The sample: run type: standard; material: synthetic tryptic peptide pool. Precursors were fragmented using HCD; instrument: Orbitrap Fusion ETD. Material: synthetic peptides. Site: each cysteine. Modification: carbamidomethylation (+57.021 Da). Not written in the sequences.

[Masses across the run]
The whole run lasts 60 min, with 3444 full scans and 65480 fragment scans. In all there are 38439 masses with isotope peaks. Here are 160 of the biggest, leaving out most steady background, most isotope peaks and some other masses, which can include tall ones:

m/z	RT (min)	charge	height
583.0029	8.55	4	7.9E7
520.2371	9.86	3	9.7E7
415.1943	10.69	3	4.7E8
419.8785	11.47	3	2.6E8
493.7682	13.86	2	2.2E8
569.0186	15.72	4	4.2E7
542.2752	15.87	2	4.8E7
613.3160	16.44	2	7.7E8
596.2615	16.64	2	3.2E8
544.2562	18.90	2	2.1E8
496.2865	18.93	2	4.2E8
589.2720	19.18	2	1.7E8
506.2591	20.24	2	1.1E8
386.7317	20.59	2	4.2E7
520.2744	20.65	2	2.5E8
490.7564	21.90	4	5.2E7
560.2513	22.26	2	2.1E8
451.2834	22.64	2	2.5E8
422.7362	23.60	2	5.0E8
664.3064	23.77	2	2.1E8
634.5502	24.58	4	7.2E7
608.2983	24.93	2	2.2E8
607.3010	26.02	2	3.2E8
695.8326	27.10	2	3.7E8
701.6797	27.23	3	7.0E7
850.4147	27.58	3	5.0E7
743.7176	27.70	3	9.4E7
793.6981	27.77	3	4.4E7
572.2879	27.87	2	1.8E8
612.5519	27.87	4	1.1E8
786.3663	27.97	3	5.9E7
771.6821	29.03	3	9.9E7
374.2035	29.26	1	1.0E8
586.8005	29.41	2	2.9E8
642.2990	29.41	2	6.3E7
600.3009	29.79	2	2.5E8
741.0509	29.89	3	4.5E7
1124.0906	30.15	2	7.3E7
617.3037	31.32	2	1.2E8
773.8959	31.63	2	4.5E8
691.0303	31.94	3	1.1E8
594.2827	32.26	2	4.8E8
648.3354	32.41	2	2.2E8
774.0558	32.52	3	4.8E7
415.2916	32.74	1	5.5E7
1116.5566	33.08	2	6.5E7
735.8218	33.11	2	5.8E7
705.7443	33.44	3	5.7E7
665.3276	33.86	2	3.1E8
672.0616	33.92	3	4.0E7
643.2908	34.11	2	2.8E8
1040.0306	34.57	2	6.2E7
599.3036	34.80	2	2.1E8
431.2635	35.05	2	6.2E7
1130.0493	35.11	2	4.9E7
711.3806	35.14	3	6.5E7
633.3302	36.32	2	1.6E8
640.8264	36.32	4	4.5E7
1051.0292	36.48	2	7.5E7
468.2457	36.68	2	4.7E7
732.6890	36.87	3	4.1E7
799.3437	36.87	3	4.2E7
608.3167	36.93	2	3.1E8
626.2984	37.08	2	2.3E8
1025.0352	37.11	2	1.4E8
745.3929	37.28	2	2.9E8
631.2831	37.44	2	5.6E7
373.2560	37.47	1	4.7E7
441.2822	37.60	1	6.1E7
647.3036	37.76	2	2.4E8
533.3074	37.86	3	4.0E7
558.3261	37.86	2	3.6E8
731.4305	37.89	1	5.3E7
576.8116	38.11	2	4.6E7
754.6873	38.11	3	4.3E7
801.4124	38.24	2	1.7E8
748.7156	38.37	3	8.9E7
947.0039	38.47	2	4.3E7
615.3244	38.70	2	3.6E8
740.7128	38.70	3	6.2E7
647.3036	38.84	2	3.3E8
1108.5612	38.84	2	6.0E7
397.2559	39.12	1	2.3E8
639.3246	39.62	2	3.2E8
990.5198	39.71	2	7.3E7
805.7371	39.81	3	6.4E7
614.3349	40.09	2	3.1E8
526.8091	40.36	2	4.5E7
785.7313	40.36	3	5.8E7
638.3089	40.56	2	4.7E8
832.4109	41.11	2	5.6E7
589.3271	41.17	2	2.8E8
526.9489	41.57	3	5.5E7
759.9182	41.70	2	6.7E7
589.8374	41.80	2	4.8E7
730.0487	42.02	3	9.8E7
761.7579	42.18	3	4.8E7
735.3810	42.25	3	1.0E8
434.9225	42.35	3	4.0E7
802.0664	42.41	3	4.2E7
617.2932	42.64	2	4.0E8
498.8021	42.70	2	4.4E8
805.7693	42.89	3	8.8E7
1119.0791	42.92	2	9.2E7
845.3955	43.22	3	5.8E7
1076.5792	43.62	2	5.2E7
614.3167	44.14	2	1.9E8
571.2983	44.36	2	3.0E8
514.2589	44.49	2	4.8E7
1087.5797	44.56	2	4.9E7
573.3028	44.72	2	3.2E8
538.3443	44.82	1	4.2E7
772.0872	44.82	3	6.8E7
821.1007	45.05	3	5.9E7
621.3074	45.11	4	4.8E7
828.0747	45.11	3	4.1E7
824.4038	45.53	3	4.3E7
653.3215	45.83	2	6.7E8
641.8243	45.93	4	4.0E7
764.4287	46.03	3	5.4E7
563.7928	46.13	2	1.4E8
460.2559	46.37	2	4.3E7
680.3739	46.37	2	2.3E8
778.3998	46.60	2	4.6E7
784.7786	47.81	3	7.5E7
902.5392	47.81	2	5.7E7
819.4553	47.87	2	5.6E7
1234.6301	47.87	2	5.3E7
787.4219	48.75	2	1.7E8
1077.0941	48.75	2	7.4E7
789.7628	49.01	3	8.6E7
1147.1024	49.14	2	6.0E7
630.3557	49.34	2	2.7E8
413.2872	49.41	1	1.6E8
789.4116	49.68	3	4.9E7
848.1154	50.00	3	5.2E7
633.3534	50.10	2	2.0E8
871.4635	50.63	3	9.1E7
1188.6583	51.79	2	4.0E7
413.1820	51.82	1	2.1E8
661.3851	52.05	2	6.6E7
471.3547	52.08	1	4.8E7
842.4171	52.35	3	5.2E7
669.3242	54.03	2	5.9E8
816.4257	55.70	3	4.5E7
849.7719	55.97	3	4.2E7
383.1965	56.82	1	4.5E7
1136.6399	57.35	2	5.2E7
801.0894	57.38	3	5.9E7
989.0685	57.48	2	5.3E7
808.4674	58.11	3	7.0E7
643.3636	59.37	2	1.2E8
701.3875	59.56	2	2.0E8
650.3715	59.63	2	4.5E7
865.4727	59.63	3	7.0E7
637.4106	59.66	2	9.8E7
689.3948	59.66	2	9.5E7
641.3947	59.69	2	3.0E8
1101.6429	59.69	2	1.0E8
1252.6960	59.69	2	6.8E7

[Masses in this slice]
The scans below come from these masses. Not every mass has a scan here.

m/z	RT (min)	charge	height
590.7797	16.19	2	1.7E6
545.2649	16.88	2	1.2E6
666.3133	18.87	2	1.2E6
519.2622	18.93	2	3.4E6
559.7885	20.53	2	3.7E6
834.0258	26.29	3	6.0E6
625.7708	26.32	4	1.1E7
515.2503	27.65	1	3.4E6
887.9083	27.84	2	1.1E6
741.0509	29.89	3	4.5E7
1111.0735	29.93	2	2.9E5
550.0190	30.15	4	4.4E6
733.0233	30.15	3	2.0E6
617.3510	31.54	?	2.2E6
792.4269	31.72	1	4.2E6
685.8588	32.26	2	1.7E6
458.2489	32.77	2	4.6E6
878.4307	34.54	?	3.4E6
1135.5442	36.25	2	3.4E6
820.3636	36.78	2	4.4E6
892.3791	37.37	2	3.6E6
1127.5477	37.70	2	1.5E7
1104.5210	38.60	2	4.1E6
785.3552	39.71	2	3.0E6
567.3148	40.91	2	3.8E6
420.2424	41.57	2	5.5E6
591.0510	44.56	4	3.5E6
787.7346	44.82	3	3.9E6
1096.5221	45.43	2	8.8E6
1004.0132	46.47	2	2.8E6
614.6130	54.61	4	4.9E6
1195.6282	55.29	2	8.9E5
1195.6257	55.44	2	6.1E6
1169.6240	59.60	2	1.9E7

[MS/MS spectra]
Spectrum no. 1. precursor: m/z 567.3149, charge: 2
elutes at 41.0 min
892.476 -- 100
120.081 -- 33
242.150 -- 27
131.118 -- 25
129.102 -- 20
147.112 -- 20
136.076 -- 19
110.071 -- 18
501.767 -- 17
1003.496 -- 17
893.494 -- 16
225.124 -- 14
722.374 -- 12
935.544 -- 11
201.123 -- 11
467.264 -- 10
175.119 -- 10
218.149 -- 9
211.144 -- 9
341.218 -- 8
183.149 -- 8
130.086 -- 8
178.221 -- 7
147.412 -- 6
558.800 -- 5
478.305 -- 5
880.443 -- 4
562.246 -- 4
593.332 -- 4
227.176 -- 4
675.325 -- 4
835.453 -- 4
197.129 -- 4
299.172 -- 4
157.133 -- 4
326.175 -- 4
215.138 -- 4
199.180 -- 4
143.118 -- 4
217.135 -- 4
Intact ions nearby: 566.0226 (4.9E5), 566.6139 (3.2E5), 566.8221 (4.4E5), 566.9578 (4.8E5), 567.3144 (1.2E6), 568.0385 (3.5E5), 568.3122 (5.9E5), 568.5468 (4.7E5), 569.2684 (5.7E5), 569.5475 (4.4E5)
Likeliest peptide: LQGLEDFIAK - very strong
Peak annotations: 120.08: imm. F | 129.10: y1-18 | 130.09: y1-17 | 147.11: y1 | 201.12: y2-17 | 218.15: y2 | 225.12: b2-17 | 242.15: b2 | 299.17: b3 | 478.31: y4 | 501.77: y9-18^2 | 558.80: parent-17^2 | 593.33: y5 | 722.37: y6 | 835.45: y7 | 892.48: y8 | 893.49: y8 isotope | 1003.50: y9-17

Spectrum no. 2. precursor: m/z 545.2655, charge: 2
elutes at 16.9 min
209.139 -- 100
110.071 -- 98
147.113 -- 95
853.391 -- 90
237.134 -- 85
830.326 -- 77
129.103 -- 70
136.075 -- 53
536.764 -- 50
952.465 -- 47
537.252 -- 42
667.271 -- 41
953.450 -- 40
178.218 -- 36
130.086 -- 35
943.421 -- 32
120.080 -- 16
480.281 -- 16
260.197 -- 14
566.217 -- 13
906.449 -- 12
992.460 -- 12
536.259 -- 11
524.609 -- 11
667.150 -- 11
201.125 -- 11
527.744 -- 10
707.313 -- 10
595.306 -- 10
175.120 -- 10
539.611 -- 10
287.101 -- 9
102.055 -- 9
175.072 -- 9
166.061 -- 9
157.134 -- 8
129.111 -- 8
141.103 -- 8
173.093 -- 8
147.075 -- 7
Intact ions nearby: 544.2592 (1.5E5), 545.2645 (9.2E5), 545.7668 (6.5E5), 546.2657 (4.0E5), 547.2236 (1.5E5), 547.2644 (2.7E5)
Likeliest peptide: HVEEDGYIK - very strong
Peak annotations: 102.06: imm. E | 110.07: imm. H | 129.10: y1-18 | 130.09: y1-17 | 136.08: imm. Y | 147.11: y1 | 209.14: a2 | 237.13: b2 | 260.20: y2 | 480.28: y4 | 536.26: parent-18^2 | 595.31: y5 | 667.27: b6 | 830.33: b7 | 853.39: y7 | 943.42: b8 | 952.47: y8

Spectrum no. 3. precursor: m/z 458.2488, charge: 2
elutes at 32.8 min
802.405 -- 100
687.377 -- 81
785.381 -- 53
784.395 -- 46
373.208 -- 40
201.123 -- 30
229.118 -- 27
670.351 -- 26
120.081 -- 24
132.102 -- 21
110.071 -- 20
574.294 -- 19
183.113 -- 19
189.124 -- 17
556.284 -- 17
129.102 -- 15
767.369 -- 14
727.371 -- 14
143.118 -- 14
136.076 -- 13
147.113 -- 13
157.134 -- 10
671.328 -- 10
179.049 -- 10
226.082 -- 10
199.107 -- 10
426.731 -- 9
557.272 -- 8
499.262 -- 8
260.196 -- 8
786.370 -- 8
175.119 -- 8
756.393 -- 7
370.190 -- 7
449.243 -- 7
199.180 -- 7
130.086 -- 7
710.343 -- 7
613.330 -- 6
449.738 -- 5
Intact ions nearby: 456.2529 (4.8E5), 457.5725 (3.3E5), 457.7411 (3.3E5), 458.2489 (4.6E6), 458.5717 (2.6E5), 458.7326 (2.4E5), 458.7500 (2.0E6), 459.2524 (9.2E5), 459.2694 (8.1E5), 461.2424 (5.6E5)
Likeliest peptide: LDLRDNGL - very strong
Peak annotations: 132.10: y1 | 189.12: y2 | 201.12: a2 | 229.12: b2 | 449.24: parent-18^2 | 449.74: parent-17^2 | 499.26: int LRDN | 556.28: y5-18 | 557.27: y5-17 | 574.29: y5 | 613.33: b5 | 670.35: y6-17 | 687.38: y6 | 710.34: b6-17 | 727.37: b6 | 756.39: a7 | 767.37: b7-17 | 784.40: b7 | 785.38: y7-17 | 802.41: y7

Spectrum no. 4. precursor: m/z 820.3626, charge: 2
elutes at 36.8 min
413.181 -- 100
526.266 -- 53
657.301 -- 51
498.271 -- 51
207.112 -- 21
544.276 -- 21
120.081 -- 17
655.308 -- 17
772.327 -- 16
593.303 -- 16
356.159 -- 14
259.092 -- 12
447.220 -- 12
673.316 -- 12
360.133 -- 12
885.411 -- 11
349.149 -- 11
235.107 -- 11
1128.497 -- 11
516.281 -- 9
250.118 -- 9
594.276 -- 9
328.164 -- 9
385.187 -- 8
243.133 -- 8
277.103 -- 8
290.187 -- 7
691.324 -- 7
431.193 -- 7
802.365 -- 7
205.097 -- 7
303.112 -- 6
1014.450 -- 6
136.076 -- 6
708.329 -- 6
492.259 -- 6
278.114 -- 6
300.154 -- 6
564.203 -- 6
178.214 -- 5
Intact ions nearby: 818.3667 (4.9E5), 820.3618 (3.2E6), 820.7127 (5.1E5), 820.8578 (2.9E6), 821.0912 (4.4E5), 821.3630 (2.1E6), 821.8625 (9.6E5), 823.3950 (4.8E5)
Likeliest peptide: SFNYNEIDPSLGHM(ox) - strong
Peak annotations: 120.08: imm. F | 136.08: imm. Y | 207.11: a2 | 235.11: b2 | 303.11: y2 | 349.15: b3 | 360.13: y3 | 492.26: int PSLGH | 593.30: y6-64 | 657.30: y6 | 708.33: y7-64 | 772.33: y7 | 885.41: y8 | 1014.45: y9 | 1128.50: y10

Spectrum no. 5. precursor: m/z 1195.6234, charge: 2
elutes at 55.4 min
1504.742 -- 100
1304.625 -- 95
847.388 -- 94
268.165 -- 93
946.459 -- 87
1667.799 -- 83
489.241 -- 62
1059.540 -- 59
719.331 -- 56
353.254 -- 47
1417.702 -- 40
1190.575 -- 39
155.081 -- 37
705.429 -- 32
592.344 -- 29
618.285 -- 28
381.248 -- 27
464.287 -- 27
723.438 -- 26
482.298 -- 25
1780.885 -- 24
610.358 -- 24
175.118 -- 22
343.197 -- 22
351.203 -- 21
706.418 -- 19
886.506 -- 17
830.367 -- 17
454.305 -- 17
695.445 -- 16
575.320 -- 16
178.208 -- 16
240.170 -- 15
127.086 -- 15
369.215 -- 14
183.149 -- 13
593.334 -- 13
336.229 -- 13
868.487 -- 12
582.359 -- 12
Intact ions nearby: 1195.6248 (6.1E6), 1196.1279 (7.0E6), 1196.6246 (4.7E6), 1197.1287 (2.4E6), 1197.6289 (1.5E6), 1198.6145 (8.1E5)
Likeliest peptide: GPLLTQLYSLNMLVQTEGQER - very strong
Peak annotations: 127.09: a2 | 155.08: b2 | 175.12: y1 | 240.17: a3 | 268.17: b3 | 343.20: int LTQ | 353.25: a4 | 381.25: b4 | 454.31: a5 | 464.29: b5-18 | 482.30: b5 | 489.24: y4 | 582.36: a6 | 592.34: b6-18 | 593.33: b6-17 | 610.36: b6 | 618.29: y5 | 695.45: a7 | 705.43: b7-18 | 706.42: b7-17 | 719.33: y6 | 723.44: b7 | 830.37: y7-17 | 847.39: y7 | 868.49: b8-18 | 886.51: b8 | 946.46: y8 | 1059.54: y9 | 1190.58: y10 | 1304.63: y11 | 1417.70: y12 | 1504.74: y13 | 1667.80: y14 | 1780.89: y15

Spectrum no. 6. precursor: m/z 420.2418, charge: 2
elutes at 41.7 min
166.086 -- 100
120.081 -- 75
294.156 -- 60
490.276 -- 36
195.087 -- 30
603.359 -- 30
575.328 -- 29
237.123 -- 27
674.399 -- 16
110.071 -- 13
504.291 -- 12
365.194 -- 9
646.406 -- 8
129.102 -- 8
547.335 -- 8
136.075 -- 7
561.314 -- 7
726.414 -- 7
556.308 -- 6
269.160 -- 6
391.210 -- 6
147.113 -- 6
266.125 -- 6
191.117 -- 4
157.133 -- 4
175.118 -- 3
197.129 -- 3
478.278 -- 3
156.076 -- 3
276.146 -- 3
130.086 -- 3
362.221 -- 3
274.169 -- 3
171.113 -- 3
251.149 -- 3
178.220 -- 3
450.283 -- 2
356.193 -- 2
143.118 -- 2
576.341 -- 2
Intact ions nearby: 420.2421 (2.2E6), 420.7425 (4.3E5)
Likeliest peptide: GHVPVLAF - very strong
Peak annotations: 110.07: imm. H | 120.08: imm. F | 166.09: y1 | 195.09: b2 | 197.13: int VP | 237.12: y2 | 276.15: b3-18 | 294.16: b3 | 391.21: b4 | 490.28: b5 | 603.36: b6 | 646.41: a7 | 674.40: b7

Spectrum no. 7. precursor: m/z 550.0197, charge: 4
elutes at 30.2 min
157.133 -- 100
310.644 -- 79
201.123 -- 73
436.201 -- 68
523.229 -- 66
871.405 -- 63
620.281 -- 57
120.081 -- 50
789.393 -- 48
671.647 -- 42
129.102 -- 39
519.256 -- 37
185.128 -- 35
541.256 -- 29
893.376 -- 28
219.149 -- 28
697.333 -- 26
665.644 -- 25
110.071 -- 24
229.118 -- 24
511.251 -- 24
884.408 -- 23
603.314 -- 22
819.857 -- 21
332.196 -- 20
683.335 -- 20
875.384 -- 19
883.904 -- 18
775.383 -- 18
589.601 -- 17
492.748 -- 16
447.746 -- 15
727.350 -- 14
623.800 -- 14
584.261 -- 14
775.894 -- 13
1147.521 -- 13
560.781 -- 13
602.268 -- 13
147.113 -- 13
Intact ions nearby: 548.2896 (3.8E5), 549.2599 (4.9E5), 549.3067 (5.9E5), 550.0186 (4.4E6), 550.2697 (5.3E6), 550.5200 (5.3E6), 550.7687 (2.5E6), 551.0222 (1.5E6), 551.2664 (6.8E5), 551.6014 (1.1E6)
Likeliest peptide: ALFVKTCTFHVSGEPSTCR - very strong
Peak annotations: 110.07: imm. H | 120.08: imm. F | 157.13: a2 | 185.13: b2 | 310.64: y5^2 | 332.20: b3 | 436.20: y3 | 523.23: y4 | 589.60: y15^3 | 602.27: y5-18 | 603.31: b10^2 | 620.28: y5 | 671.65: y17^3 | 789.39: b14^2 | 819.86: y14^2 | 883.90: y15^2 | 884.41: y15^2 isotope | 893.38: y8

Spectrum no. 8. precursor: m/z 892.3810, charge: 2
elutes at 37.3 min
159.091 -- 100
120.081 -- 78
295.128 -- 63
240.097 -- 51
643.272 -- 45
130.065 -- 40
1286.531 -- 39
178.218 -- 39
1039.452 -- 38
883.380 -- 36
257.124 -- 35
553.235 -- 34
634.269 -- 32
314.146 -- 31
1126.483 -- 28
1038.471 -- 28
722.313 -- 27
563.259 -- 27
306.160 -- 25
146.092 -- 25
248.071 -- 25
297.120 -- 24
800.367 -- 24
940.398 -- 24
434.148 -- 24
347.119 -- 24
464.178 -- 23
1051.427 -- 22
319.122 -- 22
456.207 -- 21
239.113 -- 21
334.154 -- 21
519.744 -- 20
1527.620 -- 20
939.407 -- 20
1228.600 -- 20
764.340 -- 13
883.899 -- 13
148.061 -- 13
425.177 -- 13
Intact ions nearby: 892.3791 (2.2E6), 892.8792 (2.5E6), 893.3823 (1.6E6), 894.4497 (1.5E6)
Likeliest peptide: QQGQQYSHVSCWFE - strong
Peak annotations: 120.08: imm. F | 148.06: y1 | 159.09: imm. W | 239.11: b2-18 | 240.10: b2-17 | 248.07: int SC | 257.12: b2 | 295.13: y2 | 297.12: b3-17 | 306.16: int WF-28 | 314.15: b3 | 319.12: int CW-28 | 334.15: int WF | 347.12: int CW | 425.18: b4-17 | 434.15: int SCW | 519.74: b9-18^2 | 553.24: b5-17 | 563.26: b10-18^2 | 643.27: b11-18^2 | 883.38: parent-18^2 | 939.41: b8-18 | 940.40: b8-17 | 1038.47: b9-18 | 1039.45: b9-17 | 1051.43: y8 | 1126.48: b10-17 | 1286.53: b11-17 | 1527.62: y12

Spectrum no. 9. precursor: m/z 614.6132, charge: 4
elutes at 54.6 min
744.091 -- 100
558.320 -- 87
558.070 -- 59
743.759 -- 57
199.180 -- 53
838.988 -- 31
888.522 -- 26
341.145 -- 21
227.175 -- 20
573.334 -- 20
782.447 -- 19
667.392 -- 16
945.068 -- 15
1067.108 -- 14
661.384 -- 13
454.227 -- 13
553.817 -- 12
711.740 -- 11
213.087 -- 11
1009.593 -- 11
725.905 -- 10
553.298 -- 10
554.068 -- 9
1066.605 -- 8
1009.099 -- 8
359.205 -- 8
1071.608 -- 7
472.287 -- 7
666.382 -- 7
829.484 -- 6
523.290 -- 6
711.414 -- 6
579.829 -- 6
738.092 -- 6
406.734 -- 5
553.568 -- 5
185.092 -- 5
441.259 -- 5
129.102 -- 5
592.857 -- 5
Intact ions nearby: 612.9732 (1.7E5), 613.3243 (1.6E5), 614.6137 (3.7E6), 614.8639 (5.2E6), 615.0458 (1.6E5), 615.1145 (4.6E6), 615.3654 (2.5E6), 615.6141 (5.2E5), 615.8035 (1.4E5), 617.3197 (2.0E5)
Likeliest peptide: LPDQLVLLLEHLLEQKTLSPR - very strong
Peak annotations: 341.15: int PDQ | 359.21: y3 | 406.73: y7-17^2 | 441.26: y11^3 | 454.23: b4 | 472.29: y4 | 553.30: int PDQLV | 573.33: y5 | 592.86: y10^2 | 661.38: y11^2 | 666.38: b6 | 725.91: y12^2 | 782.45: y13^2 | 829.48: y7 | 838.99: y14^2 | 945.07: y16^2 | 1071.61: y9

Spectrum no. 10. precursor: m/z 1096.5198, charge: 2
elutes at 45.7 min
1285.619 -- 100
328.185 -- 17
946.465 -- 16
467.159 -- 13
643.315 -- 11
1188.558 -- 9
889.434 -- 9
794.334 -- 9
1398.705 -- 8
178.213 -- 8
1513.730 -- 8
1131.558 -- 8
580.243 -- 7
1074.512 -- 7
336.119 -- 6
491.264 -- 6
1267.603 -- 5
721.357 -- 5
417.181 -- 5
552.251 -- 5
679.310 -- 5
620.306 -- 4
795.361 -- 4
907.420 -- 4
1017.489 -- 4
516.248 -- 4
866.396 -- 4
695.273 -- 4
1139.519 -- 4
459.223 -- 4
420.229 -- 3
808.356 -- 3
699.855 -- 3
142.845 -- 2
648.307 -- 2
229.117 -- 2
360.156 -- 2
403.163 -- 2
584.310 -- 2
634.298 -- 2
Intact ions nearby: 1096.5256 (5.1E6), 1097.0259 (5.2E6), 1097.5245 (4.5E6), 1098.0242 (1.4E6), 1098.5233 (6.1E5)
Likeliest peptide: VDIMGYDLPGGGAGPATEACLK - very strong
Peak annotations: 229.12: int DI | 328.19: b3 | 336.12: int GYD | 360.16: int DIM | 417.18: int DIMG | 420.23: y3 | 459.22: b4 | 467.16: int MGYD | 491.26: y4 | 516.25: b5 | 620.31: y5 | 643.32: y14^2 | 679.31: b6 | 699.86: y15^2 | 721.36: y6 | 794.33: b7 | 889.43: y8 | 907.42: b8 | 946.47: y9 | 1017.49: y10 | 1074.51: y11 | 1131.56: y12 | 1188.56: y13 | 1267.60: y14-18 | 1285.62: y14 | 1398.71: y15 | 1513.73: y16

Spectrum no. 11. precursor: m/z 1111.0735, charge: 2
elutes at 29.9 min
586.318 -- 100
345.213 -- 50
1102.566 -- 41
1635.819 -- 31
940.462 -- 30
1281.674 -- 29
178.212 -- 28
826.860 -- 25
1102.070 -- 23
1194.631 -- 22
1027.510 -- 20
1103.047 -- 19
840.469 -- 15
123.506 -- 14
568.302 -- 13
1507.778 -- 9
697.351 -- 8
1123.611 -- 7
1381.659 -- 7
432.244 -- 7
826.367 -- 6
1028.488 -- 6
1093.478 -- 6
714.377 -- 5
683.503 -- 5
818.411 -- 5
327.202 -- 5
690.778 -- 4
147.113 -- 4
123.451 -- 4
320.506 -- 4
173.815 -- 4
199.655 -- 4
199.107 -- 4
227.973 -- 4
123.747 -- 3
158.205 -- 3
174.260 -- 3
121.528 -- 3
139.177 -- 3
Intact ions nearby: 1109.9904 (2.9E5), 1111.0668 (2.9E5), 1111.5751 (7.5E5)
Likeliest peptide: GLGLQRQSPWASPEQPGSPTK - strong
Peak annotations: 147.11: y1 | 199.11: int PT | 327.20: y3-18 | 345.21: y3 | 432.24: y4 | 568.30: y6-18 | 586.32: y6 | 697.35: y7-17 | 714.38: y7 | 818.41: b15^2 | 840.47: b8 | 940.46: y9 | 1027.51: y10 | 1102.07: parent-18^2 | 1102.57: parent-17^2 | 1123.61: b10 | 1194.63: b11 | 1281.67: b12 | 1381.66: y13 | 1507.78: b14 | 1635.82: b15

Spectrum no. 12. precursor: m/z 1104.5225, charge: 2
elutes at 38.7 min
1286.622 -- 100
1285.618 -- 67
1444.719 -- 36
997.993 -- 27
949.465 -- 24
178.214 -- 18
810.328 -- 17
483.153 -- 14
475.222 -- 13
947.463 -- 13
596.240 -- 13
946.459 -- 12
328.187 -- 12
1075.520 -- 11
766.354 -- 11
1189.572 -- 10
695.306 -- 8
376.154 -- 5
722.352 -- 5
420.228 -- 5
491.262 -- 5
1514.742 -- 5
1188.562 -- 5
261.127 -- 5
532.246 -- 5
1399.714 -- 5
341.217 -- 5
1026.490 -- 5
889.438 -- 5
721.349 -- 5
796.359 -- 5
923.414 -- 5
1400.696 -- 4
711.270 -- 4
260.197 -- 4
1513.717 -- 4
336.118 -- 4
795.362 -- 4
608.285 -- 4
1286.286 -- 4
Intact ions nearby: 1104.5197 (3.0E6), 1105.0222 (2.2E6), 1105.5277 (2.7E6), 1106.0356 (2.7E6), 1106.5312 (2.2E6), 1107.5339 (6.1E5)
Relative to scan 10, the neutral mass is about 16.01 Da heavier. Recurring here: scan 10's y3, y4, y6, y8, y9, y13, y14 and y16. Moved by the same mass: scan 10's b4 to 475.22, b5 to 532.25, b6 to 695.31, b7 to 810.33, b8 to 923.41.
Likeliest peptide: VDIM(ox)GYDLPGGGAGPATEACLK - very strong
Peak annotations: 260.20: y2 | 328.19: b3 | 336.12: int GYD | 376.15: int DIM(ox) | 420.23: y3 | 475.22: b4 | 483.15: int M(ox)GYD | 491.26: y4 | 532.25: b5 | 695.31: b6 | 721.35: y6 | 810.33: b7 | 889.44: y8 | 923.41: b8 | 946.46: y9 | 947.46: y9 isotope | 1188.56: y13 | 1285.62: y14 | 1286.62: y14 isotope | 1513.72: y16 | 1514.74: y16 isotope

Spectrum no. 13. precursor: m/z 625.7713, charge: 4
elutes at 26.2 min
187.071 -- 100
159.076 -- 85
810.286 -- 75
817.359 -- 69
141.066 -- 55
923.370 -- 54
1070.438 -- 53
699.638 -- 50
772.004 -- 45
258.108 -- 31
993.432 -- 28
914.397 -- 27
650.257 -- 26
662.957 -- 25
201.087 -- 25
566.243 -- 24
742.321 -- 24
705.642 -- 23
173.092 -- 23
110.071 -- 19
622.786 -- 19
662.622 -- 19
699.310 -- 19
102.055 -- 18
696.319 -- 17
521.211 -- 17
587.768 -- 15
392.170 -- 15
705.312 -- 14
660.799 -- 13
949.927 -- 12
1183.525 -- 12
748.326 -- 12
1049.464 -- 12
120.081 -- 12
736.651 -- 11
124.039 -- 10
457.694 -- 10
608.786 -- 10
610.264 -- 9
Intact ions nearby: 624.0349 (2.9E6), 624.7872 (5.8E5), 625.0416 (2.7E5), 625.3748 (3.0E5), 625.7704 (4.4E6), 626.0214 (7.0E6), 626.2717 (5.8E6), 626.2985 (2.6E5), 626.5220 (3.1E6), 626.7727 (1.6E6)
Likeliest peptide: GEAEQSAGHPSEHLFICEECGR - very strong
Peak annotations: 102.06: imm. E | 110.07: imm. H | 120.08: imm. F | 159.08: a2 | 173.09: int EA-28 | 187.07: b2 | 201.09: int EA | 258.11: b3 | 392.17: y3 | 521.21: y4 | 650.26: y5 | 660.80: y10^2 | 662.62: y17^3 | 662.96: y17^3 isotope | 705.31: y18^3 | 705.64: y18^3 isotope | 748.33: y19^3 | 772.00: y20^3 | 810.29: y6 | 817.36: y13^2 | 914.40: y15^2 | 923.37: y7 | 949.93: y16^2 | 993.43: y17^2 | 1070.44: y8 | 1183.53: y9

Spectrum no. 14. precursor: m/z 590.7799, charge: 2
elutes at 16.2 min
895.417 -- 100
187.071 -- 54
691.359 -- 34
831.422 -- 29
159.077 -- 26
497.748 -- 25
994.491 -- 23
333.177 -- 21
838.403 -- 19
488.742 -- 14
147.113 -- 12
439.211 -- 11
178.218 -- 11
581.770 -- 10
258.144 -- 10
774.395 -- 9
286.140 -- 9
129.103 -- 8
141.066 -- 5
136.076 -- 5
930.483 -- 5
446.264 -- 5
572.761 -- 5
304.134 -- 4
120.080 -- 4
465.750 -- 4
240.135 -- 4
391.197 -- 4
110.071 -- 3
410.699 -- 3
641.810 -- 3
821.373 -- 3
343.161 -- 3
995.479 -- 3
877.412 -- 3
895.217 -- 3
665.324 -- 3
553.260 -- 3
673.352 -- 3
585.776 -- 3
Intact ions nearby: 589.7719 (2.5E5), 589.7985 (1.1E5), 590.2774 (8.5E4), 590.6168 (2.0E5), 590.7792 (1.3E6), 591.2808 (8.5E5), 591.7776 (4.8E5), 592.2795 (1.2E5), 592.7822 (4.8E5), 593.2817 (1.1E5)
Likeliest peptide: GEVGM(ox)TGSIGEK - very strong
Peak annotations: 129.10: y1-18 | 147.11: y1 | 159.08: a2 | 187.07: b2 | 258.14: a3 | 286.14: b3 | 304.13: int VGM(ox) | 333.18: y3 | 343.16: b4 | 410.70: y8-18^2 | 439.21: y9-18^2 | 446.26: y4 | 465.75: y10-64^2 | 488.74: y10-18^2 | 497.75: y10^2 | 553.26: y11-18^2 | 581.77: parent-18^2 | 673.35: y7-18 | 691.36: y7 | 774.40: y8-64 | 821.37: y8-17 | 831.42: y9-64 | 838.40: y8 | 877.41: y9-18 | 895.42: y9 | 930.48: y10-64 | 994.49: y10 | 995.48: y10 isotope

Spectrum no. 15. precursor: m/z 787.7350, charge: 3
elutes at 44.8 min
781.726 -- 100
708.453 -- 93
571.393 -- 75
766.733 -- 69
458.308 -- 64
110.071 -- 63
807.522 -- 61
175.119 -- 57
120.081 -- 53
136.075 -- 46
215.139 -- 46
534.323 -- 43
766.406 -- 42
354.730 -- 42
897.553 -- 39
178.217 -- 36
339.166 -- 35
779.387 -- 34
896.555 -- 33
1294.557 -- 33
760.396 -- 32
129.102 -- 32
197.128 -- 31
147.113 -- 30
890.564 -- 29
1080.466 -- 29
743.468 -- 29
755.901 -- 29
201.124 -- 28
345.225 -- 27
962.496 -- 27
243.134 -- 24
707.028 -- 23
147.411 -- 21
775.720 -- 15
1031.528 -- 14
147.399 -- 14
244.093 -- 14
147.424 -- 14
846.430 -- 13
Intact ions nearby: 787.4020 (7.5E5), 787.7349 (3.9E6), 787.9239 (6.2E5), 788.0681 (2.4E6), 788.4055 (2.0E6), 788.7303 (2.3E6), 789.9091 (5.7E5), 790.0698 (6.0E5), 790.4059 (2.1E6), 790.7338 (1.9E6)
Likeliest peptide: ELNEGDHDGLVDIM(ox)VHLLAVR - strong
Peak annotations: 110.07: imm. H | 175.12: y1 | 215.14: a2 | 243.13: b2 | 244.09: int NE | 339.17: b3-18 | 345.23: y3 | 354.73: y6^2 | 458.31: y4 | 534.32: y9^2 | 571.39: y5 | 707.03: y19^3 | 708.45: y6 | 766.41: parent-64^3 | 766.73: parent-64^3 isotope | 781.73: parent-18^3 | 807.52: y7 | 890.56: y8-64 | 1080.47: b10 | 1294.56: b12

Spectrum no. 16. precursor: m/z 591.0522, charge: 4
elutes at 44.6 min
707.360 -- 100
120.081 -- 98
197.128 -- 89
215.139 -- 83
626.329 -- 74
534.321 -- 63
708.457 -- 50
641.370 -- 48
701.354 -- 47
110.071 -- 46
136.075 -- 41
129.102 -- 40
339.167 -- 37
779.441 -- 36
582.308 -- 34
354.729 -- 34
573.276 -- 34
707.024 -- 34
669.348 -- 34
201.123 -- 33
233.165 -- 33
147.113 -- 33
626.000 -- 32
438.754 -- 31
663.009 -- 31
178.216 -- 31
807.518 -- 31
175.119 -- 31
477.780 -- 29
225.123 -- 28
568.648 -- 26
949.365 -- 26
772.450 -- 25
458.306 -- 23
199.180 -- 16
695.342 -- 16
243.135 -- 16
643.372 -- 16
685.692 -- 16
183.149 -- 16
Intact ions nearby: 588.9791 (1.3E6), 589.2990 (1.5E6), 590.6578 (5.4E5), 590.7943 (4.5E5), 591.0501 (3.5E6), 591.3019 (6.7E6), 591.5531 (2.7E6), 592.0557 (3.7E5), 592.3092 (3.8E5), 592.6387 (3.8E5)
Same neutral mass as scan 15, in a different charge state and at about the same time. Shared peaks include that scan's b2, y1, y4, y6, y6^2, y7, y9^2 and y19^3.
Likeliest peptide: ELNEGDHDGLVDIM(ox)VHLLAVR - very strong
Peak annotations: 110.07: imm. H | 175.12: y1 | 215.14: a2 | 225.12: b2-18 | 243.14: b2 | 339.17: b3-18 | 354.73: y6^2 | 458.31: y4 | 477.78: y8^2 | 534.32: y9^2 | 568.65: y15^3 | 626.00: y17^3 | 641.37: y11^2 | 707.02: y19^3 | 708.46: y6 | 807.52: y7 | 949.37: b9-18

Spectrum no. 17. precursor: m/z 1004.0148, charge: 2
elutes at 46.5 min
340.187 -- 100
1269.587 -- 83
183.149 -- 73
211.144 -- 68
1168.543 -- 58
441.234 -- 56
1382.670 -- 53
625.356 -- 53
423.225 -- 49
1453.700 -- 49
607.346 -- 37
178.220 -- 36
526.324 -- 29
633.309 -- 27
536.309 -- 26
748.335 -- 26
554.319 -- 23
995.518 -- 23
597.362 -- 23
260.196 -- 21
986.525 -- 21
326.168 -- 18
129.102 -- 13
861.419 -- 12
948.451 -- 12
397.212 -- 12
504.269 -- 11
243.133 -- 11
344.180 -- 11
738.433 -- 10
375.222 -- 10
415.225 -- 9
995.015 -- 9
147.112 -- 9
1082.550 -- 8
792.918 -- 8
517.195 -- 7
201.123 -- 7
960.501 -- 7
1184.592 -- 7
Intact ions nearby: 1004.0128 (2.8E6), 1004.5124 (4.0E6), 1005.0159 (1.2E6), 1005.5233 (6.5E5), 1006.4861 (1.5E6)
Likeliest peptide: PLETLALTYGSLDEEDLK - very strong
Peak annotations: 129.10: y1-18 | 147.11: y1 | 183.15: a2 | 201.12: int SL | 211.14: b2 | 243.13: int LE | 260.20: y2 | 326.17: int LET-18 | 340.19: b3 | 344.18: int LET | 375.22: y3 | 415.23: int ETLA | 423.23: b4-18 | 441.23: b4 | 504.27: y4 | 526.32: a5 | 536.31: b5-18 | 554.32: b5 | 597.36: a6 | 607.35: b6-18 | 625.36: b6 | 633.31: y5 | 738.43: b7 | 748.34: y6 | 861.42: y7 | 948.45: y8 | 995.02: parent-18^2 | 1168.54: y10 | 1269.59: y11 | 1382.67: y12 | 1453.70: y13

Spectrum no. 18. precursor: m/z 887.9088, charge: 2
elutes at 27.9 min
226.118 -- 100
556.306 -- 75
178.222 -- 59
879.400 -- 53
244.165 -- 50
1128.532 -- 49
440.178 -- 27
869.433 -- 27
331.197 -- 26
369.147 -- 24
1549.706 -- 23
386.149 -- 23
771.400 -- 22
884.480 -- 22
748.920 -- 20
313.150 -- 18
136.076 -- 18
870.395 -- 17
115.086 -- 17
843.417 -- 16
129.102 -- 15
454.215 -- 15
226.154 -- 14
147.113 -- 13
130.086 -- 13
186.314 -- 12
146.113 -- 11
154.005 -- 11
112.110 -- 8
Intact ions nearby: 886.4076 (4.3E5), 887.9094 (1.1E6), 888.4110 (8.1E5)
Likeliest peptide: PQCNFDELNTPQSPK - very strong
Peak annotations: 129.10: y1-18 | 130.09: y1-17 | 147.11: y1 | 226.12: b2 | 226.15: y2-18 | 244.17: y2 | 313.15: int NTP | 331.20: y3 | 386.15: b3 | 556.31: y5 | 771.40: y7 | 879.40: parent-17^2 | 884.48: y8 | 1549.71: y13

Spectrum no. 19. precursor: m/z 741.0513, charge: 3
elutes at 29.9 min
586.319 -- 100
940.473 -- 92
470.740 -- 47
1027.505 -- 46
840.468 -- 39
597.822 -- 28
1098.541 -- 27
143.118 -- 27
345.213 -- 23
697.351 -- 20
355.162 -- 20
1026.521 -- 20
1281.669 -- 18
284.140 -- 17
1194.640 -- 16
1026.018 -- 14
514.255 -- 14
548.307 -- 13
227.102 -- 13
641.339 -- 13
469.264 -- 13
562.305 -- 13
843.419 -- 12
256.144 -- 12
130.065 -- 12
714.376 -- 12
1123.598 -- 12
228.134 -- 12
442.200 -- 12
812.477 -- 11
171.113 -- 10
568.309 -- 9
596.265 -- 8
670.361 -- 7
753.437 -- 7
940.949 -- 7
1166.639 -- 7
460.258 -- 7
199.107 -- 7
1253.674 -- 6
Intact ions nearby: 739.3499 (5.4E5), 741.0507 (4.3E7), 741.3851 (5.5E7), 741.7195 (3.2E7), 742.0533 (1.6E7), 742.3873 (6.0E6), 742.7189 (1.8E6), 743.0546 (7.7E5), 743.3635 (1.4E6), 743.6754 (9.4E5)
Same neutral mass as scan 11, at another charge and at about the same time. Shared peaks include scan 11's b10, b11, b12, y3, y6, y7, y9 and y10.
Likeliest peptide: GLGLQRQSPWASPEQPGSPTK - very strong
Peak annotations: 143.12: a2 | 171.11: b2 | 199.11: int PT | 227.10: int PE | 228.13: b3 | 256.14: int PW-28 | 284.14: int PW | 345.21: y3 | 355.16: int PEQ | 442.20: int SPEQ | 460.26: b9-18^2 | 470.74: y9^2 | 514.26: y10^2 | 562.31: b10^2 | 568.31: y6-18 | 586.32: y6 | 596.27: int PEQPGS | 597.82: b11^2 | 641.34: b12^2 | 697.35: y7-17 | 714.38: y7 | 753.44: b7 | 812.48: a8 | 840.47: b8 | 843.42: y8 | 940.47: y9 | 1026.02: y19^2 | 1026.52: y19^2 isotope | 1027.51: y10 | 1098.54: y11 | 1123.60: b10 | 1166.64: a11 | 1194.64: b11 | 1253.67: a12 | 1281.67: b12

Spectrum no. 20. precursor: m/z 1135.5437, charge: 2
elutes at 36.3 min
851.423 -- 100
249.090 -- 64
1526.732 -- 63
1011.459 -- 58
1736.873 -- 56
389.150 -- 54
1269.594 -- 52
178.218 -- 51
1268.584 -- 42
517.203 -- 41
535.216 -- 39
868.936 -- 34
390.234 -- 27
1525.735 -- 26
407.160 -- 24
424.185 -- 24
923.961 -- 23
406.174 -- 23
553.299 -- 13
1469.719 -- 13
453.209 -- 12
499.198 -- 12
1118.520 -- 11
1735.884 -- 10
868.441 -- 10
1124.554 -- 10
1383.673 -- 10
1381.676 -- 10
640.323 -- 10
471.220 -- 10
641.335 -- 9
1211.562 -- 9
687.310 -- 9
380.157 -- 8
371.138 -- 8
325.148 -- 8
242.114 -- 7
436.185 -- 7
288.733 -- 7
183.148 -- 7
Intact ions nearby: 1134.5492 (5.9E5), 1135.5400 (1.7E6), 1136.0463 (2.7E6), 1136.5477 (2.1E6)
Likeliest peptide: M(ox)TGTQPIGSLGSICPNSYGSVK - very strong
Peak annotations: 242.11: b3-64 | 249.09: b2 | 389.15: b4-18 | 390.23: y4 | 407.16: b4 | 471.22: b5-64 | 517.20: b5-18 | 535.22: b5 | 553.30: y5 | 640.32: y6 | 851.42: y8 | 868.44: y17^2 | 923.96: y18-17^2 | 1011.46: y9 | 1124.55: y10 | 1211.56: y11 | 1268.58: y12 | 1269.59: y12 isotope | 1381.68: y13 | 1525.74: y15 | 1735.88: y17

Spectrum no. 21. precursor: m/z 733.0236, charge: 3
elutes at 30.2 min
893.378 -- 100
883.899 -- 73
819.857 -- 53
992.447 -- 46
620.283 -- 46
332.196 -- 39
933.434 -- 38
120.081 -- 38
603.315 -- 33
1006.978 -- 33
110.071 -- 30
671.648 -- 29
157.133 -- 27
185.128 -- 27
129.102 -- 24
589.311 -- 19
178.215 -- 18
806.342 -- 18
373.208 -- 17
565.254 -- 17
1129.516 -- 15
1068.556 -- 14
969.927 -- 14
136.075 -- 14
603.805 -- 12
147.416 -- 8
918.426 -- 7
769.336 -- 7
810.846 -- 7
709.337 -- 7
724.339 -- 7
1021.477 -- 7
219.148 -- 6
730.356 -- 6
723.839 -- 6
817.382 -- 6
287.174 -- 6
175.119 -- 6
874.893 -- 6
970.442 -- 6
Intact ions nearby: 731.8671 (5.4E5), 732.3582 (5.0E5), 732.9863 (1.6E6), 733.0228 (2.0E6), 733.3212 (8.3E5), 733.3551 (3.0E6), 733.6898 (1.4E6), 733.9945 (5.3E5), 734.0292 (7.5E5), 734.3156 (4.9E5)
Same neutral mass as scan 7, in a different charge state and at about the same time. Recurring here: scan 7's b2, b3, b10^2, y5, y8, y14^2, y15^2 and y17^3.
Likeliest peptide: ALFVKTCTFHVSGEPSTCR - very strong
Peak annotations: 110.07: imm. H | 120.08: imm. F | 157.13: a2 | 175.12: y1 | 185.13: b2 | 332.20: b3 | 565.25: y10^2 | 603.32: b10^2 | 620.28: y5 | 671.65: y17^3 | 709.34: y18^3 | 769.34: y13^2 | 806.34: y7 | 810.85: y14-18^2 | 819.86: y14^2 | 874.89: y15-18^2 | 883.90: y15^2 | 893.38: y8 | 933.43: y16^2 | 992.45: y9 | 1006.98: y17^2 | 1068.56: b9 | 1129.52: y10

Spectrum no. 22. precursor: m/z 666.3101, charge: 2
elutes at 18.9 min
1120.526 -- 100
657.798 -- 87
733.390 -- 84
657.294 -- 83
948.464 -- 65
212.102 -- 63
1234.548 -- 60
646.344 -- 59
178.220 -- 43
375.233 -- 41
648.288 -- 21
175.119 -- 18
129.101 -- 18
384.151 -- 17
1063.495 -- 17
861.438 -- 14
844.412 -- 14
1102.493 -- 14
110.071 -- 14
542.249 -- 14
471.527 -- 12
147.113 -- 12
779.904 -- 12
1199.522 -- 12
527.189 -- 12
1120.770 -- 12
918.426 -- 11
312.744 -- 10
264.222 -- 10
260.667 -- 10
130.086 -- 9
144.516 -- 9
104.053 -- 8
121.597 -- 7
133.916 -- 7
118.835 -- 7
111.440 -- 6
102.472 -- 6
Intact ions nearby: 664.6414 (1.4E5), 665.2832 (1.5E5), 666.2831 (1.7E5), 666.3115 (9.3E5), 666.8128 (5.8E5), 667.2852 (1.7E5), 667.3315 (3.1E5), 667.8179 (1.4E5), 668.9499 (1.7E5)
Likeliest peptide: PNGDSQSGVDSLR - strong
Peak annotations: 175.12: y1 | 212.10: b2 | 375.23: y3 | 384.15: b4 | 646.34: y6 | 657.29: parent-18^2 | 657.80: parent-17^2 | 733.39: y7 | 844.41: y8-17 | 861.44: y8 | 948.46: y9 | 1063.50: y10 | 1102.49: y11-18 | 1120.53: y11 | 1234.55: y12

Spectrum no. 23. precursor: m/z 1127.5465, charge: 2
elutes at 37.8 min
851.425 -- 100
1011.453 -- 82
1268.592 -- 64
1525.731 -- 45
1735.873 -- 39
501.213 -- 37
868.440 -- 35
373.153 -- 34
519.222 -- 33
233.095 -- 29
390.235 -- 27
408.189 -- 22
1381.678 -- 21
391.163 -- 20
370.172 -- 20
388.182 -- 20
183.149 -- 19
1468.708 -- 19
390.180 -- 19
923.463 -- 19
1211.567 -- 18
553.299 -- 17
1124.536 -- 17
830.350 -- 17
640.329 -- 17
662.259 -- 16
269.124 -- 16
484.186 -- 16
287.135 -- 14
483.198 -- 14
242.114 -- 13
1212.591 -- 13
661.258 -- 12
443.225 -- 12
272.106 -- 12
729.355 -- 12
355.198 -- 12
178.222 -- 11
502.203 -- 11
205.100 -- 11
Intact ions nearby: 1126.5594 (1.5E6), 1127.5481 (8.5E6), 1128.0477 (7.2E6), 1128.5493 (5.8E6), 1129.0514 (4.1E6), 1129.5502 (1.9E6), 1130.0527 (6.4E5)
Against scan 20, this peptide measures about 15.99 Da lighter. The peaks in common include that scan's y9, y10, y11, y12, y13, y15, y17 and y17^2. Shifted by that mass: that scan's b2 to 233.10, b4 to 391.16, b5 to 519.22.
Likeliest peptide: MTGTQPIGSLGSICPNSYGSVK - very strong
Peak annotations: 205.10: a2 | 233.10: b2 | 269.12: int GTQ-18 | 272.11: b3-18 | 287.14: int GTQ | 355.20: int PIGS | 373.15: b4-18 | 388.18: int TGTQ | 390.24: y4 | 391.16: b4 | 501.21: b5-18 | 519.22: b5 | 553.30: y5 | 640.33: y6 | 729.36: b7 | 851.43: y8 | 868.44: y17^2 | 923.46: y18-18^2 | 1011.45: y9 | 1124.54: y10 | 1211.57: y11 | 1268.59: y12 | 1381.68: y13 | 1468.71: y14 | 1525.73: y15 | 1735.87: y17

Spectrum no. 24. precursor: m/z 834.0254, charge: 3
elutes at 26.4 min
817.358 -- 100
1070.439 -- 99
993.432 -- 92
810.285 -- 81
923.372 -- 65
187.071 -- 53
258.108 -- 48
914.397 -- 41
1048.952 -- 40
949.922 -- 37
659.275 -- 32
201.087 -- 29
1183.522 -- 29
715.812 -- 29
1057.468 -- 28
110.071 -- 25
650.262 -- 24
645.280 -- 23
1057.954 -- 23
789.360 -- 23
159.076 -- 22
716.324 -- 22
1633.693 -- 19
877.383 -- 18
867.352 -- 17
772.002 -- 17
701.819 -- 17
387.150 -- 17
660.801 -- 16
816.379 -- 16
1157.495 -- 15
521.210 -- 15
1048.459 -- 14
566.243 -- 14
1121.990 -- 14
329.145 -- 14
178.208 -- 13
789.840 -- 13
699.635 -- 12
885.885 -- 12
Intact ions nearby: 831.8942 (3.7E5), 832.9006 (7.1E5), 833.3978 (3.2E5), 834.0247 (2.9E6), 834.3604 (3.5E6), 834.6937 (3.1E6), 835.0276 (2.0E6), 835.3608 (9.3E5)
The same neutral mass as scan 13, at another charge and at about the same time. Shared peaks include that scan's y8, y9, y10^2, y13^2, y15^2, y16^2, y17^2 and y20^3.
Likeliest peptide: GEAEQSAGHPSEHLFICEECGR - very strong
Peak annotations: 110.07: imm. H | 159.08: a2 | 187.07: b2 | 201.09: int EA | 258.11: b3 | 329.15: int AEQ | 387.15: b4 | 521.21: y4 | 650.26: y5 | 659.28: b13^2 | 660.80: y10^2 | 715.81: b14^2 | 716.32: b14^2 isotope | 772.00: y20^3 | 789.36: b15^2 | 810.29: y6 | 817.36: y13^2 | 867.35: b9 | 877.38: y14-17^2 | 885.89: y14^2 | 914.40: y15^2 | 923.37: y7 | 949.92: y16^2 | 993.43: y17^2 | 1048.46: y18-18^2 | 1048.95: y18-17^2 | 1057.47: y18^2 | 1057.95: y18^2 isotope | 1070.44: y8 | 1121.99: y19^2 | 1157.50: y20^2 | 1183.52: y9 | 1633.69: y13

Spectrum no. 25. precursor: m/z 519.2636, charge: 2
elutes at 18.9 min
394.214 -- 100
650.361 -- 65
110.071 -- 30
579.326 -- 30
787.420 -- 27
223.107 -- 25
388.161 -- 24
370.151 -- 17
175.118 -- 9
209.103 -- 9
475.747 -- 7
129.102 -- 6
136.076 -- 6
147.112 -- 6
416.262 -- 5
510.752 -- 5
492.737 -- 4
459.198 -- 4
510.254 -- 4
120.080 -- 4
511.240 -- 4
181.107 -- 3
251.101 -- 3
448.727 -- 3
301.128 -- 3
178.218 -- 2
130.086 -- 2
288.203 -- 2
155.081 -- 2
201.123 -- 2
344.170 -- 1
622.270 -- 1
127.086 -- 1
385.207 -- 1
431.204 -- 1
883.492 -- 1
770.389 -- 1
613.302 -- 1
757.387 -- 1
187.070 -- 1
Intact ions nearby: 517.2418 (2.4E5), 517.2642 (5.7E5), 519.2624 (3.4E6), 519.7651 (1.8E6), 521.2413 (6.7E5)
Likeliest peptide: SYHAYQLR - very strong
Peak annotations: 110.07: imm. H | 136.08: imm. Y | 175.12: y1 | 181.11: int HA-28 | 209.10: int HA | 223.11: a2 | 251.10: b2 | 288.20: y2 | 301.13: int YH | 370.15: b3-18 | 388.16: b3 | 394.21: y6^2 | 416.26: y3 | 431.20: a4 | 459.20: b4 | 475.75: y7^2 | 510.25: parent-18^2 | 510.75: parent-17^2 | 579.33: y4 | 650.36: y5 | 770.39: y6-17 | 787.42: y6

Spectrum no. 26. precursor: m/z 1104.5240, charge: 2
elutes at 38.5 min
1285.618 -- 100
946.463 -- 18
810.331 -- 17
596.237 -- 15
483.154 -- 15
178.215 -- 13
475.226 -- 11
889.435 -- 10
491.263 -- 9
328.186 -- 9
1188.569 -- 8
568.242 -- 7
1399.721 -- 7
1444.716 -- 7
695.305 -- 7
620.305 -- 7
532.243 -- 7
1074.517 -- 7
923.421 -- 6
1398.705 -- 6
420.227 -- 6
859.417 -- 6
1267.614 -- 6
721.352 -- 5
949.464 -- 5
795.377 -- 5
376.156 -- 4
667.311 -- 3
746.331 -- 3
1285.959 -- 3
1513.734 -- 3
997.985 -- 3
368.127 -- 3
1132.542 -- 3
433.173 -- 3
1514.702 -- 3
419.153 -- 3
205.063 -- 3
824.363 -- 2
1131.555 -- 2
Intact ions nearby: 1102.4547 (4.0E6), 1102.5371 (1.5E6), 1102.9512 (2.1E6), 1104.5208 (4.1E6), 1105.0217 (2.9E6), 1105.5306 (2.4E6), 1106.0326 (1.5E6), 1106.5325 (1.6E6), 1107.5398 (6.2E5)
The same precursor as scan 12 and at about the same time. The peaks in common include that scan's y3, y4, y6, y8, y9, y13, y14 and y16.
Likeliest peptide: VDIM(ox)GYDLPGGGAGPATEACLK - very strong
Peak annotations: 205.06: int M(ox)G | 328.19: b3 | 368.13: int M(ox)GY | 376.16: int DIM(ox) | 420.23: y3 | 433.17: int DIM(ox)G | 475.23: b4 | 483.15: int M(ox)GYD | 491.26: y4 | 532.24: b5 | 620.31: y5 | 667.31: a6 | 695.31: b6 | 721.35: y6 | 746.33: b7-64 | 810.33: b7 | 859.42: b8-64 | 889.44: y8 | 923.42: b8 | 946.46: y9 | 1074.52: y11 | 1131.56: y12 | 1132.54: y12 isotope | 1188.57: y13 | 1267.61: y14-18 | 1285.62: y14 | 1398.71: y15 | 1399.72: y15 isotope | 1513.73: y16

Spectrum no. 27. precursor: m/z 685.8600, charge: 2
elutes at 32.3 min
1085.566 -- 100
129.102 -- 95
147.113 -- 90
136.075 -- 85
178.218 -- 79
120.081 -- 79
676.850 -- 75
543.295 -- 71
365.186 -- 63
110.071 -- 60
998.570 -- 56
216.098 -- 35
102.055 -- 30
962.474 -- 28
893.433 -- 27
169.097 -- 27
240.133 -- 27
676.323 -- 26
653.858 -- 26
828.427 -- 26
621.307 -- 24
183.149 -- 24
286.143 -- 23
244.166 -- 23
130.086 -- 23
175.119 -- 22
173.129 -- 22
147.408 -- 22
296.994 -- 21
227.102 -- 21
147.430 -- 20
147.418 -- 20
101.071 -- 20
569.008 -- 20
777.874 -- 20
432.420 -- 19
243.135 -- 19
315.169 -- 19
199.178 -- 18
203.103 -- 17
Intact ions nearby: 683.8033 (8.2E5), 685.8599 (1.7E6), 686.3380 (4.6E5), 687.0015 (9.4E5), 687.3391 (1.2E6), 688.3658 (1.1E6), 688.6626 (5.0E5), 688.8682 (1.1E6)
Likeliest peptide: DGLSGLNVHIAM(ox)K - very strong
Peak annotations: 110.07: imm. H | 129.10: y1-18 | 130.09: y1-17 | 147.11: y1 | 286.14: b3 | 315.17: int GLSG | 365.19: y3 | 543.30: b6 | 653.86: parent-64^2 | 676.85: parent-18^2 | 828.43: y7 | 893.43: b9 | 998.57: y9 | 1085.57: y10

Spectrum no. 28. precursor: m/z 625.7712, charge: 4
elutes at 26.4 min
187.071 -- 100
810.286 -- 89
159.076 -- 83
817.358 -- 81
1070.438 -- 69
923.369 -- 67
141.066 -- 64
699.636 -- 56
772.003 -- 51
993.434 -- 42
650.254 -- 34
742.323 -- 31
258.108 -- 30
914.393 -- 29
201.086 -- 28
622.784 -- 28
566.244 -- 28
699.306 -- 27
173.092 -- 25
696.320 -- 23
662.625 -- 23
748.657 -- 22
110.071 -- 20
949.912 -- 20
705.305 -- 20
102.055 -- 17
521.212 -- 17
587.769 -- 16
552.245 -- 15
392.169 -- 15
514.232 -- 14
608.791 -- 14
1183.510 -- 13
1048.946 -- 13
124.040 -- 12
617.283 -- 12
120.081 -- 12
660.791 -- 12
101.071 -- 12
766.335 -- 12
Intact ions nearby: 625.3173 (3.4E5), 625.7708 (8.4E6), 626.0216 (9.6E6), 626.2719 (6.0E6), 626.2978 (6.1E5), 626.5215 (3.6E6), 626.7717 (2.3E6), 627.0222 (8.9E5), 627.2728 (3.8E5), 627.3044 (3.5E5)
The same precursor as scan 13 and at about the same time. The peaks in common include scan 13's y10^2, y13^2, y15^2, y16^2, y17^2, y17^3, y18^3 and y20^3.
Likeliest peptide: GEAEQSAGHPSEHLFICEECGR - very strong
Peak annotations: 101.07: imm. Q | 102.06: imm. E | 110.07: imm. H | 120.08: imm. F | 159.08: a2 | 173.09: int EA-28 | 187.07: b2 | 201.09: int EA | 258.11: b3 | 392.17: y3 | 521.21: y4 | 650.25: y5 | 660.79: y10^2 | 662.63: y17^3 | 705.31: y18^3 | 772.00: y20^3 | 810.29: y6 | 817.36: y13^2 | 914.39: y15^2 | 923.37: y7 | 949.91: y16^2 | 993.43: y17^2 | 1048.95: y18-17^2 | 1070.44: y8 | 1183.51: y9

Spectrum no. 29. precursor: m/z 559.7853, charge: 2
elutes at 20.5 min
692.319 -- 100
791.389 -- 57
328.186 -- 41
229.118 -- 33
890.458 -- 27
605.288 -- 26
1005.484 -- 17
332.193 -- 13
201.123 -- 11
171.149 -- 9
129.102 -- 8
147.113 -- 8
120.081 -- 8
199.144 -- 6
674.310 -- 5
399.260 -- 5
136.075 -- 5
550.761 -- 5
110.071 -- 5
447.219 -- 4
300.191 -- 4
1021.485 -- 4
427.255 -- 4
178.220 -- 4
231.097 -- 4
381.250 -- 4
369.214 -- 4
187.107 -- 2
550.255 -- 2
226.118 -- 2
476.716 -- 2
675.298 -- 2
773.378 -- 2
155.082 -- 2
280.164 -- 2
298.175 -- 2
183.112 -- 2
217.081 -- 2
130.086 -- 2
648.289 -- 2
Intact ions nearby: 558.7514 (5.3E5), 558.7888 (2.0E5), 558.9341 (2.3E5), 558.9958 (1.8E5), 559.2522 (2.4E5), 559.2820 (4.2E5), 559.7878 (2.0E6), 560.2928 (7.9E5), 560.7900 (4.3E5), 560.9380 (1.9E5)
Likeliest peptide: LDVVSGTDGQK - strong
Peak annotations: 129.10: y1-18 | 130.09: y1-17 | 147.11: y1 | 171.15: int VV-28 | 187.11: int VS | 199.14: int VV | 201.12: a2 | 217.08: int TD | 229.12: b2 | 300.19: a3 | 328.19: b3 | 332.19: y3 | 399.26: a4 | 427.26: b4 | 447.22: y4 | 605.29: y6 | 674.31: y7-18 | 675.30: y7-17 | 692.32: y7 | 773.38: y8-18 | 791.39: y8 | 890.46: y9 | 1005.48: y10

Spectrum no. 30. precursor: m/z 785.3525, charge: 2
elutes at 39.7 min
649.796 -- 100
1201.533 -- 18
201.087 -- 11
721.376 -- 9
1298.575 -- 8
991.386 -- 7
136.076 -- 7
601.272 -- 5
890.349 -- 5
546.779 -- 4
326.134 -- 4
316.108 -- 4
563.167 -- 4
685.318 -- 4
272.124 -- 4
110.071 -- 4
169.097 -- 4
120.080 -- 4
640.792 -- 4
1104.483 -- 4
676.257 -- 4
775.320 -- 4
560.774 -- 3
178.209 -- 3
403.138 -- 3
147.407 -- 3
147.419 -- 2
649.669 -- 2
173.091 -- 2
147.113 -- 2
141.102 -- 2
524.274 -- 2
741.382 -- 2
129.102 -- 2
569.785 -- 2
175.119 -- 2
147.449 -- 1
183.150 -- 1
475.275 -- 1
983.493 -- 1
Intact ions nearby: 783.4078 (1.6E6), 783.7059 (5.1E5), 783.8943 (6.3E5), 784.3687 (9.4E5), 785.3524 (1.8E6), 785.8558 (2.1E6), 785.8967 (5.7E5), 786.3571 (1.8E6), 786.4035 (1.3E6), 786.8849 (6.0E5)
Likeliest peptide: AEAPPLTDVLCSHC - very strong
Peak annotations: 110.07: imm. H | 141.10: int AP-28 | 169.10: int AP | 173.09: a2 | 201.09: b2 | 272.12: b3 | 316.11: y2 | 403.14: y3 | 524.27: int PPLTD | 563.17: y4 | 601.27: y10^2 | 640.79: y11-18^2 | 649.80: y11^2 | 676.26: y5 | 685.32: y12^2 | 775.32: y6 | 890.35: y7 | 991.39: y8 | 1104.48: y9 | 1201.53: y10 | 1298.58: y11

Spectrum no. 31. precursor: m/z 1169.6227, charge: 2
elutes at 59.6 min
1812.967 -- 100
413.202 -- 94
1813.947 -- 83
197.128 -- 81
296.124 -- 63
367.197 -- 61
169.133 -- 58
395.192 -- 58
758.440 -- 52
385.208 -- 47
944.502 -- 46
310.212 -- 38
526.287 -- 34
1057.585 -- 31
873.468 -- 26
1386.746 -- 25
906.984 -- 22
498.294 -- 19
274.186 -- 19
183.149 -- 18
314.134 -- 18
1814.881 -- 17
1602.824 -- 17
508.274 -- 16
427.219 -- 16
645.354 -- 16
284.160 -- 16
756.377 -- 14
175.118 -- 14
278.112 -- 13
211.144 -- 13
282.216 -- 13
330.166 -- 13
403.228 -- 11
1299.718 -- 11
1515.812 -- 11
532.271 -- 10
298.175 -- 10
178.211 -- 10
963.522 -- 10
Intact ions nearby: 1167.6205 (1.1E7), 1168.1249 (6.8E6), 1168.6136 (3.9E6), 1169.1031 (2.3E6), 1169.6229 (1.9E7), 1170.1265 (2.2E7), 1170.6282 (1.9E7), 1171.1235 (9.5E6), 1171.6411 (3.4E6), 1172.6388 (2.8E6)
Likeliest peptide: ESPVIPLSESELLADILEEVR - very strong
Peak annotations: 169.13: int PV-28 | 175.12: y1 | 183.15: int IP-28 | 197.13: int PV | 211.14: int IP | 274.19: y2 | 284.16: int SPV | 296.12: b3-18 | 298.18: int PLS | 310.21: int PVI | 314.13: b3 | 330.17: int LSE | 385.21: a4 | 395.19: b4-18 | 403.23: y3 | 413.20: b4 | 427.22: int PLSE | 498.29: a5 | 508.27: b5-18 | 526.29: b5 | 532.27: y4 | 645.35: y5 | 758.44: y6 | 873.47: y7 | 906.98: y16^2 | 944.50: y8 | 963.52: y17^2 | 1057.59: y9 | 1299.72: y11 | 1386.75: y12 | 1602.82: y14 | 1812.97: y16 | 1813.95: y16 isotope

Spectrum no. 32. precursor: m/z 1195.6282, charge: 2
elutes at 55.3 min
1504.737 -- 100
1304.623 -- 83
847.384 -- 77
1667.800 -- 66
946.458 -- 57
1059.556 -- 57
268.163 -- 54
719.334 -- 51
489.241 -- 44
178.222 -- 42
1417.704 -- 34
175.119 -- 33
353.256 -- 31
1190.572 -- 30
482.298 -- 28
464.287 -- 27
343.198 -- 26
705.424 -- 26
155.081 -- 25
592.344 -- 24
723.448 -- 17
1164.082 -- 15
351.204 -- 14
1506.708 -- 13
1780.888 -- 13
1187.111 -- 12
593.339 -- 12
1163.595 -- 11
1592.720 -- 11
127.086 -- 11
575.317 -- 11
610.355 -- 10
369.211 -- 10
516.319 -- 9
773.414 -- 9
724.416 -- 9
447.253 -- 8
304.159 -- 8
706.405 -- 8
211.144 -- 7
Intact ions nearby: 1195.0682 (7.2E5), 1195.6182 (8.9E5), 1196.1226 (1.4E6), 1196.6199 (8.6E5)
The same precursor as scan 5 and at about the same time. Recurring here: scan 5's y8, y9, y10, y11, y12, y13, y14 and y15.
Likeliest peptide: GPLLTQLYSLNMLVQTEGQER - very strong
Peak annotations: 127.09: a2 | 155.08: b2 | 175.12: y1 | 211.14: int PL | 268.16: b3 | 304.16: y2 | 343.20: int LTQ | 464.29: b5-18 | 482.30: b5 | 489.24: y4 | 592.34: b6-18 | 593.34: b6-17 | 610.36: b6 | 705.42: b7-18 | 706.41: b7-17 | 719.33: y6 | 723.45: b7 | 847.38: y7 | 946.46: y8 | 1059.56: y9 | 1187.11: parent-17^2 | 1190.57: y10 | 1304.62: y11 | 1417.70: y12 | 1504.74: y13 | 1667.80: y14 | 1780.89: y15

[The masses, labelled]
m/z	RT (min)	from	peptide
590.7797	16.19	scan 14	GEVGM(ox)TGSIGEK
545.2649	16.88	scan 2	HVEEDGYIK
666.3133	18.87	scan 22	PNGDSQSGVDSLR
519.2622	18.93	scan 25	SYHAYQLR
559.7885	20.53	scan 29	LDVVSGTDGQK
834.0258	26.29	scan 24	GEAEQSAGHPSEHLFICEECGR
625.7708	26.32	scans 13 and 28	GEAEQSAGHPSEHLFICEECGR
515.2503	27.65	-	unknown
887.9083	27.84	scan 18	PQCNFDELNTPQSPK
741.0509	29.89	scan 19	GLGLQRQSPWASPEQPGSPTK
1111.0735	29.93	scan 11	GLGLQRQSPWASPEQPGSPTK
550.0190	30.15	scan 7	ALFVKTCTFHVSGEPSTCR
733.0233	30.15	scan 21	ALFVKTCTFHVSGEPSTCR
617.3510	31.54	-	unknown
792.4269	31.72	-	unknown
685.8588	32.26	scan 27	DGLSGLNVHIAM(ox)K
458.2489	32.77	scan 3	LDLRDNGL
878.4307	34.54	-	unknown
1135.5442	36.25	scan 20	M(ox)TGTQPIGSLGSICPNSYGSVK
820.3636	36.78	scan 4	SFNYNEIDPSLGHM(ox)
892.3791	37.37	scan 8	QQGQQYSHVSCWFE
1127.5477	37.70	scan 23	MTGTQPIGSLGSICPNSYGSVK
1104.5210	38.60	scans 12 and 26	VDIM(ox)GYDLPGGGAGPATEACLK
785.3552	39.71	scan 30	AEAPPLTDVLCSHC
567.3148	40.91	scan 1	LQGLEDFIAK
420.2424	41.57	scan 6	GHVPVLAF
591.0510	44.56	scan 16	ELNEGDHDGLVDIM(ox)VHLLAVR
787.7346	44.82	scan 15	ELNEGDHDGLVDIM(ox)VHLLAVR
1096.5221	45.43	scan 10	VDIMGYDLPGGGAGPATEACLK
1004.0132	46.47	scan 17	PLETLALTYGSLDEEDLK
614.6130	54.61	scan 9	LPDQLVLLLEHLLEQKTLSPR
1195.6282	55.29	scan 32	GPLLTQLYSLNMLVQTEGQER
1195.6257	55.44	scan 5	GPLLTQLYSLNMLVQTEGQER
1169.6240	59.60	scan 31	ESPVIPLSESELLADILEEVR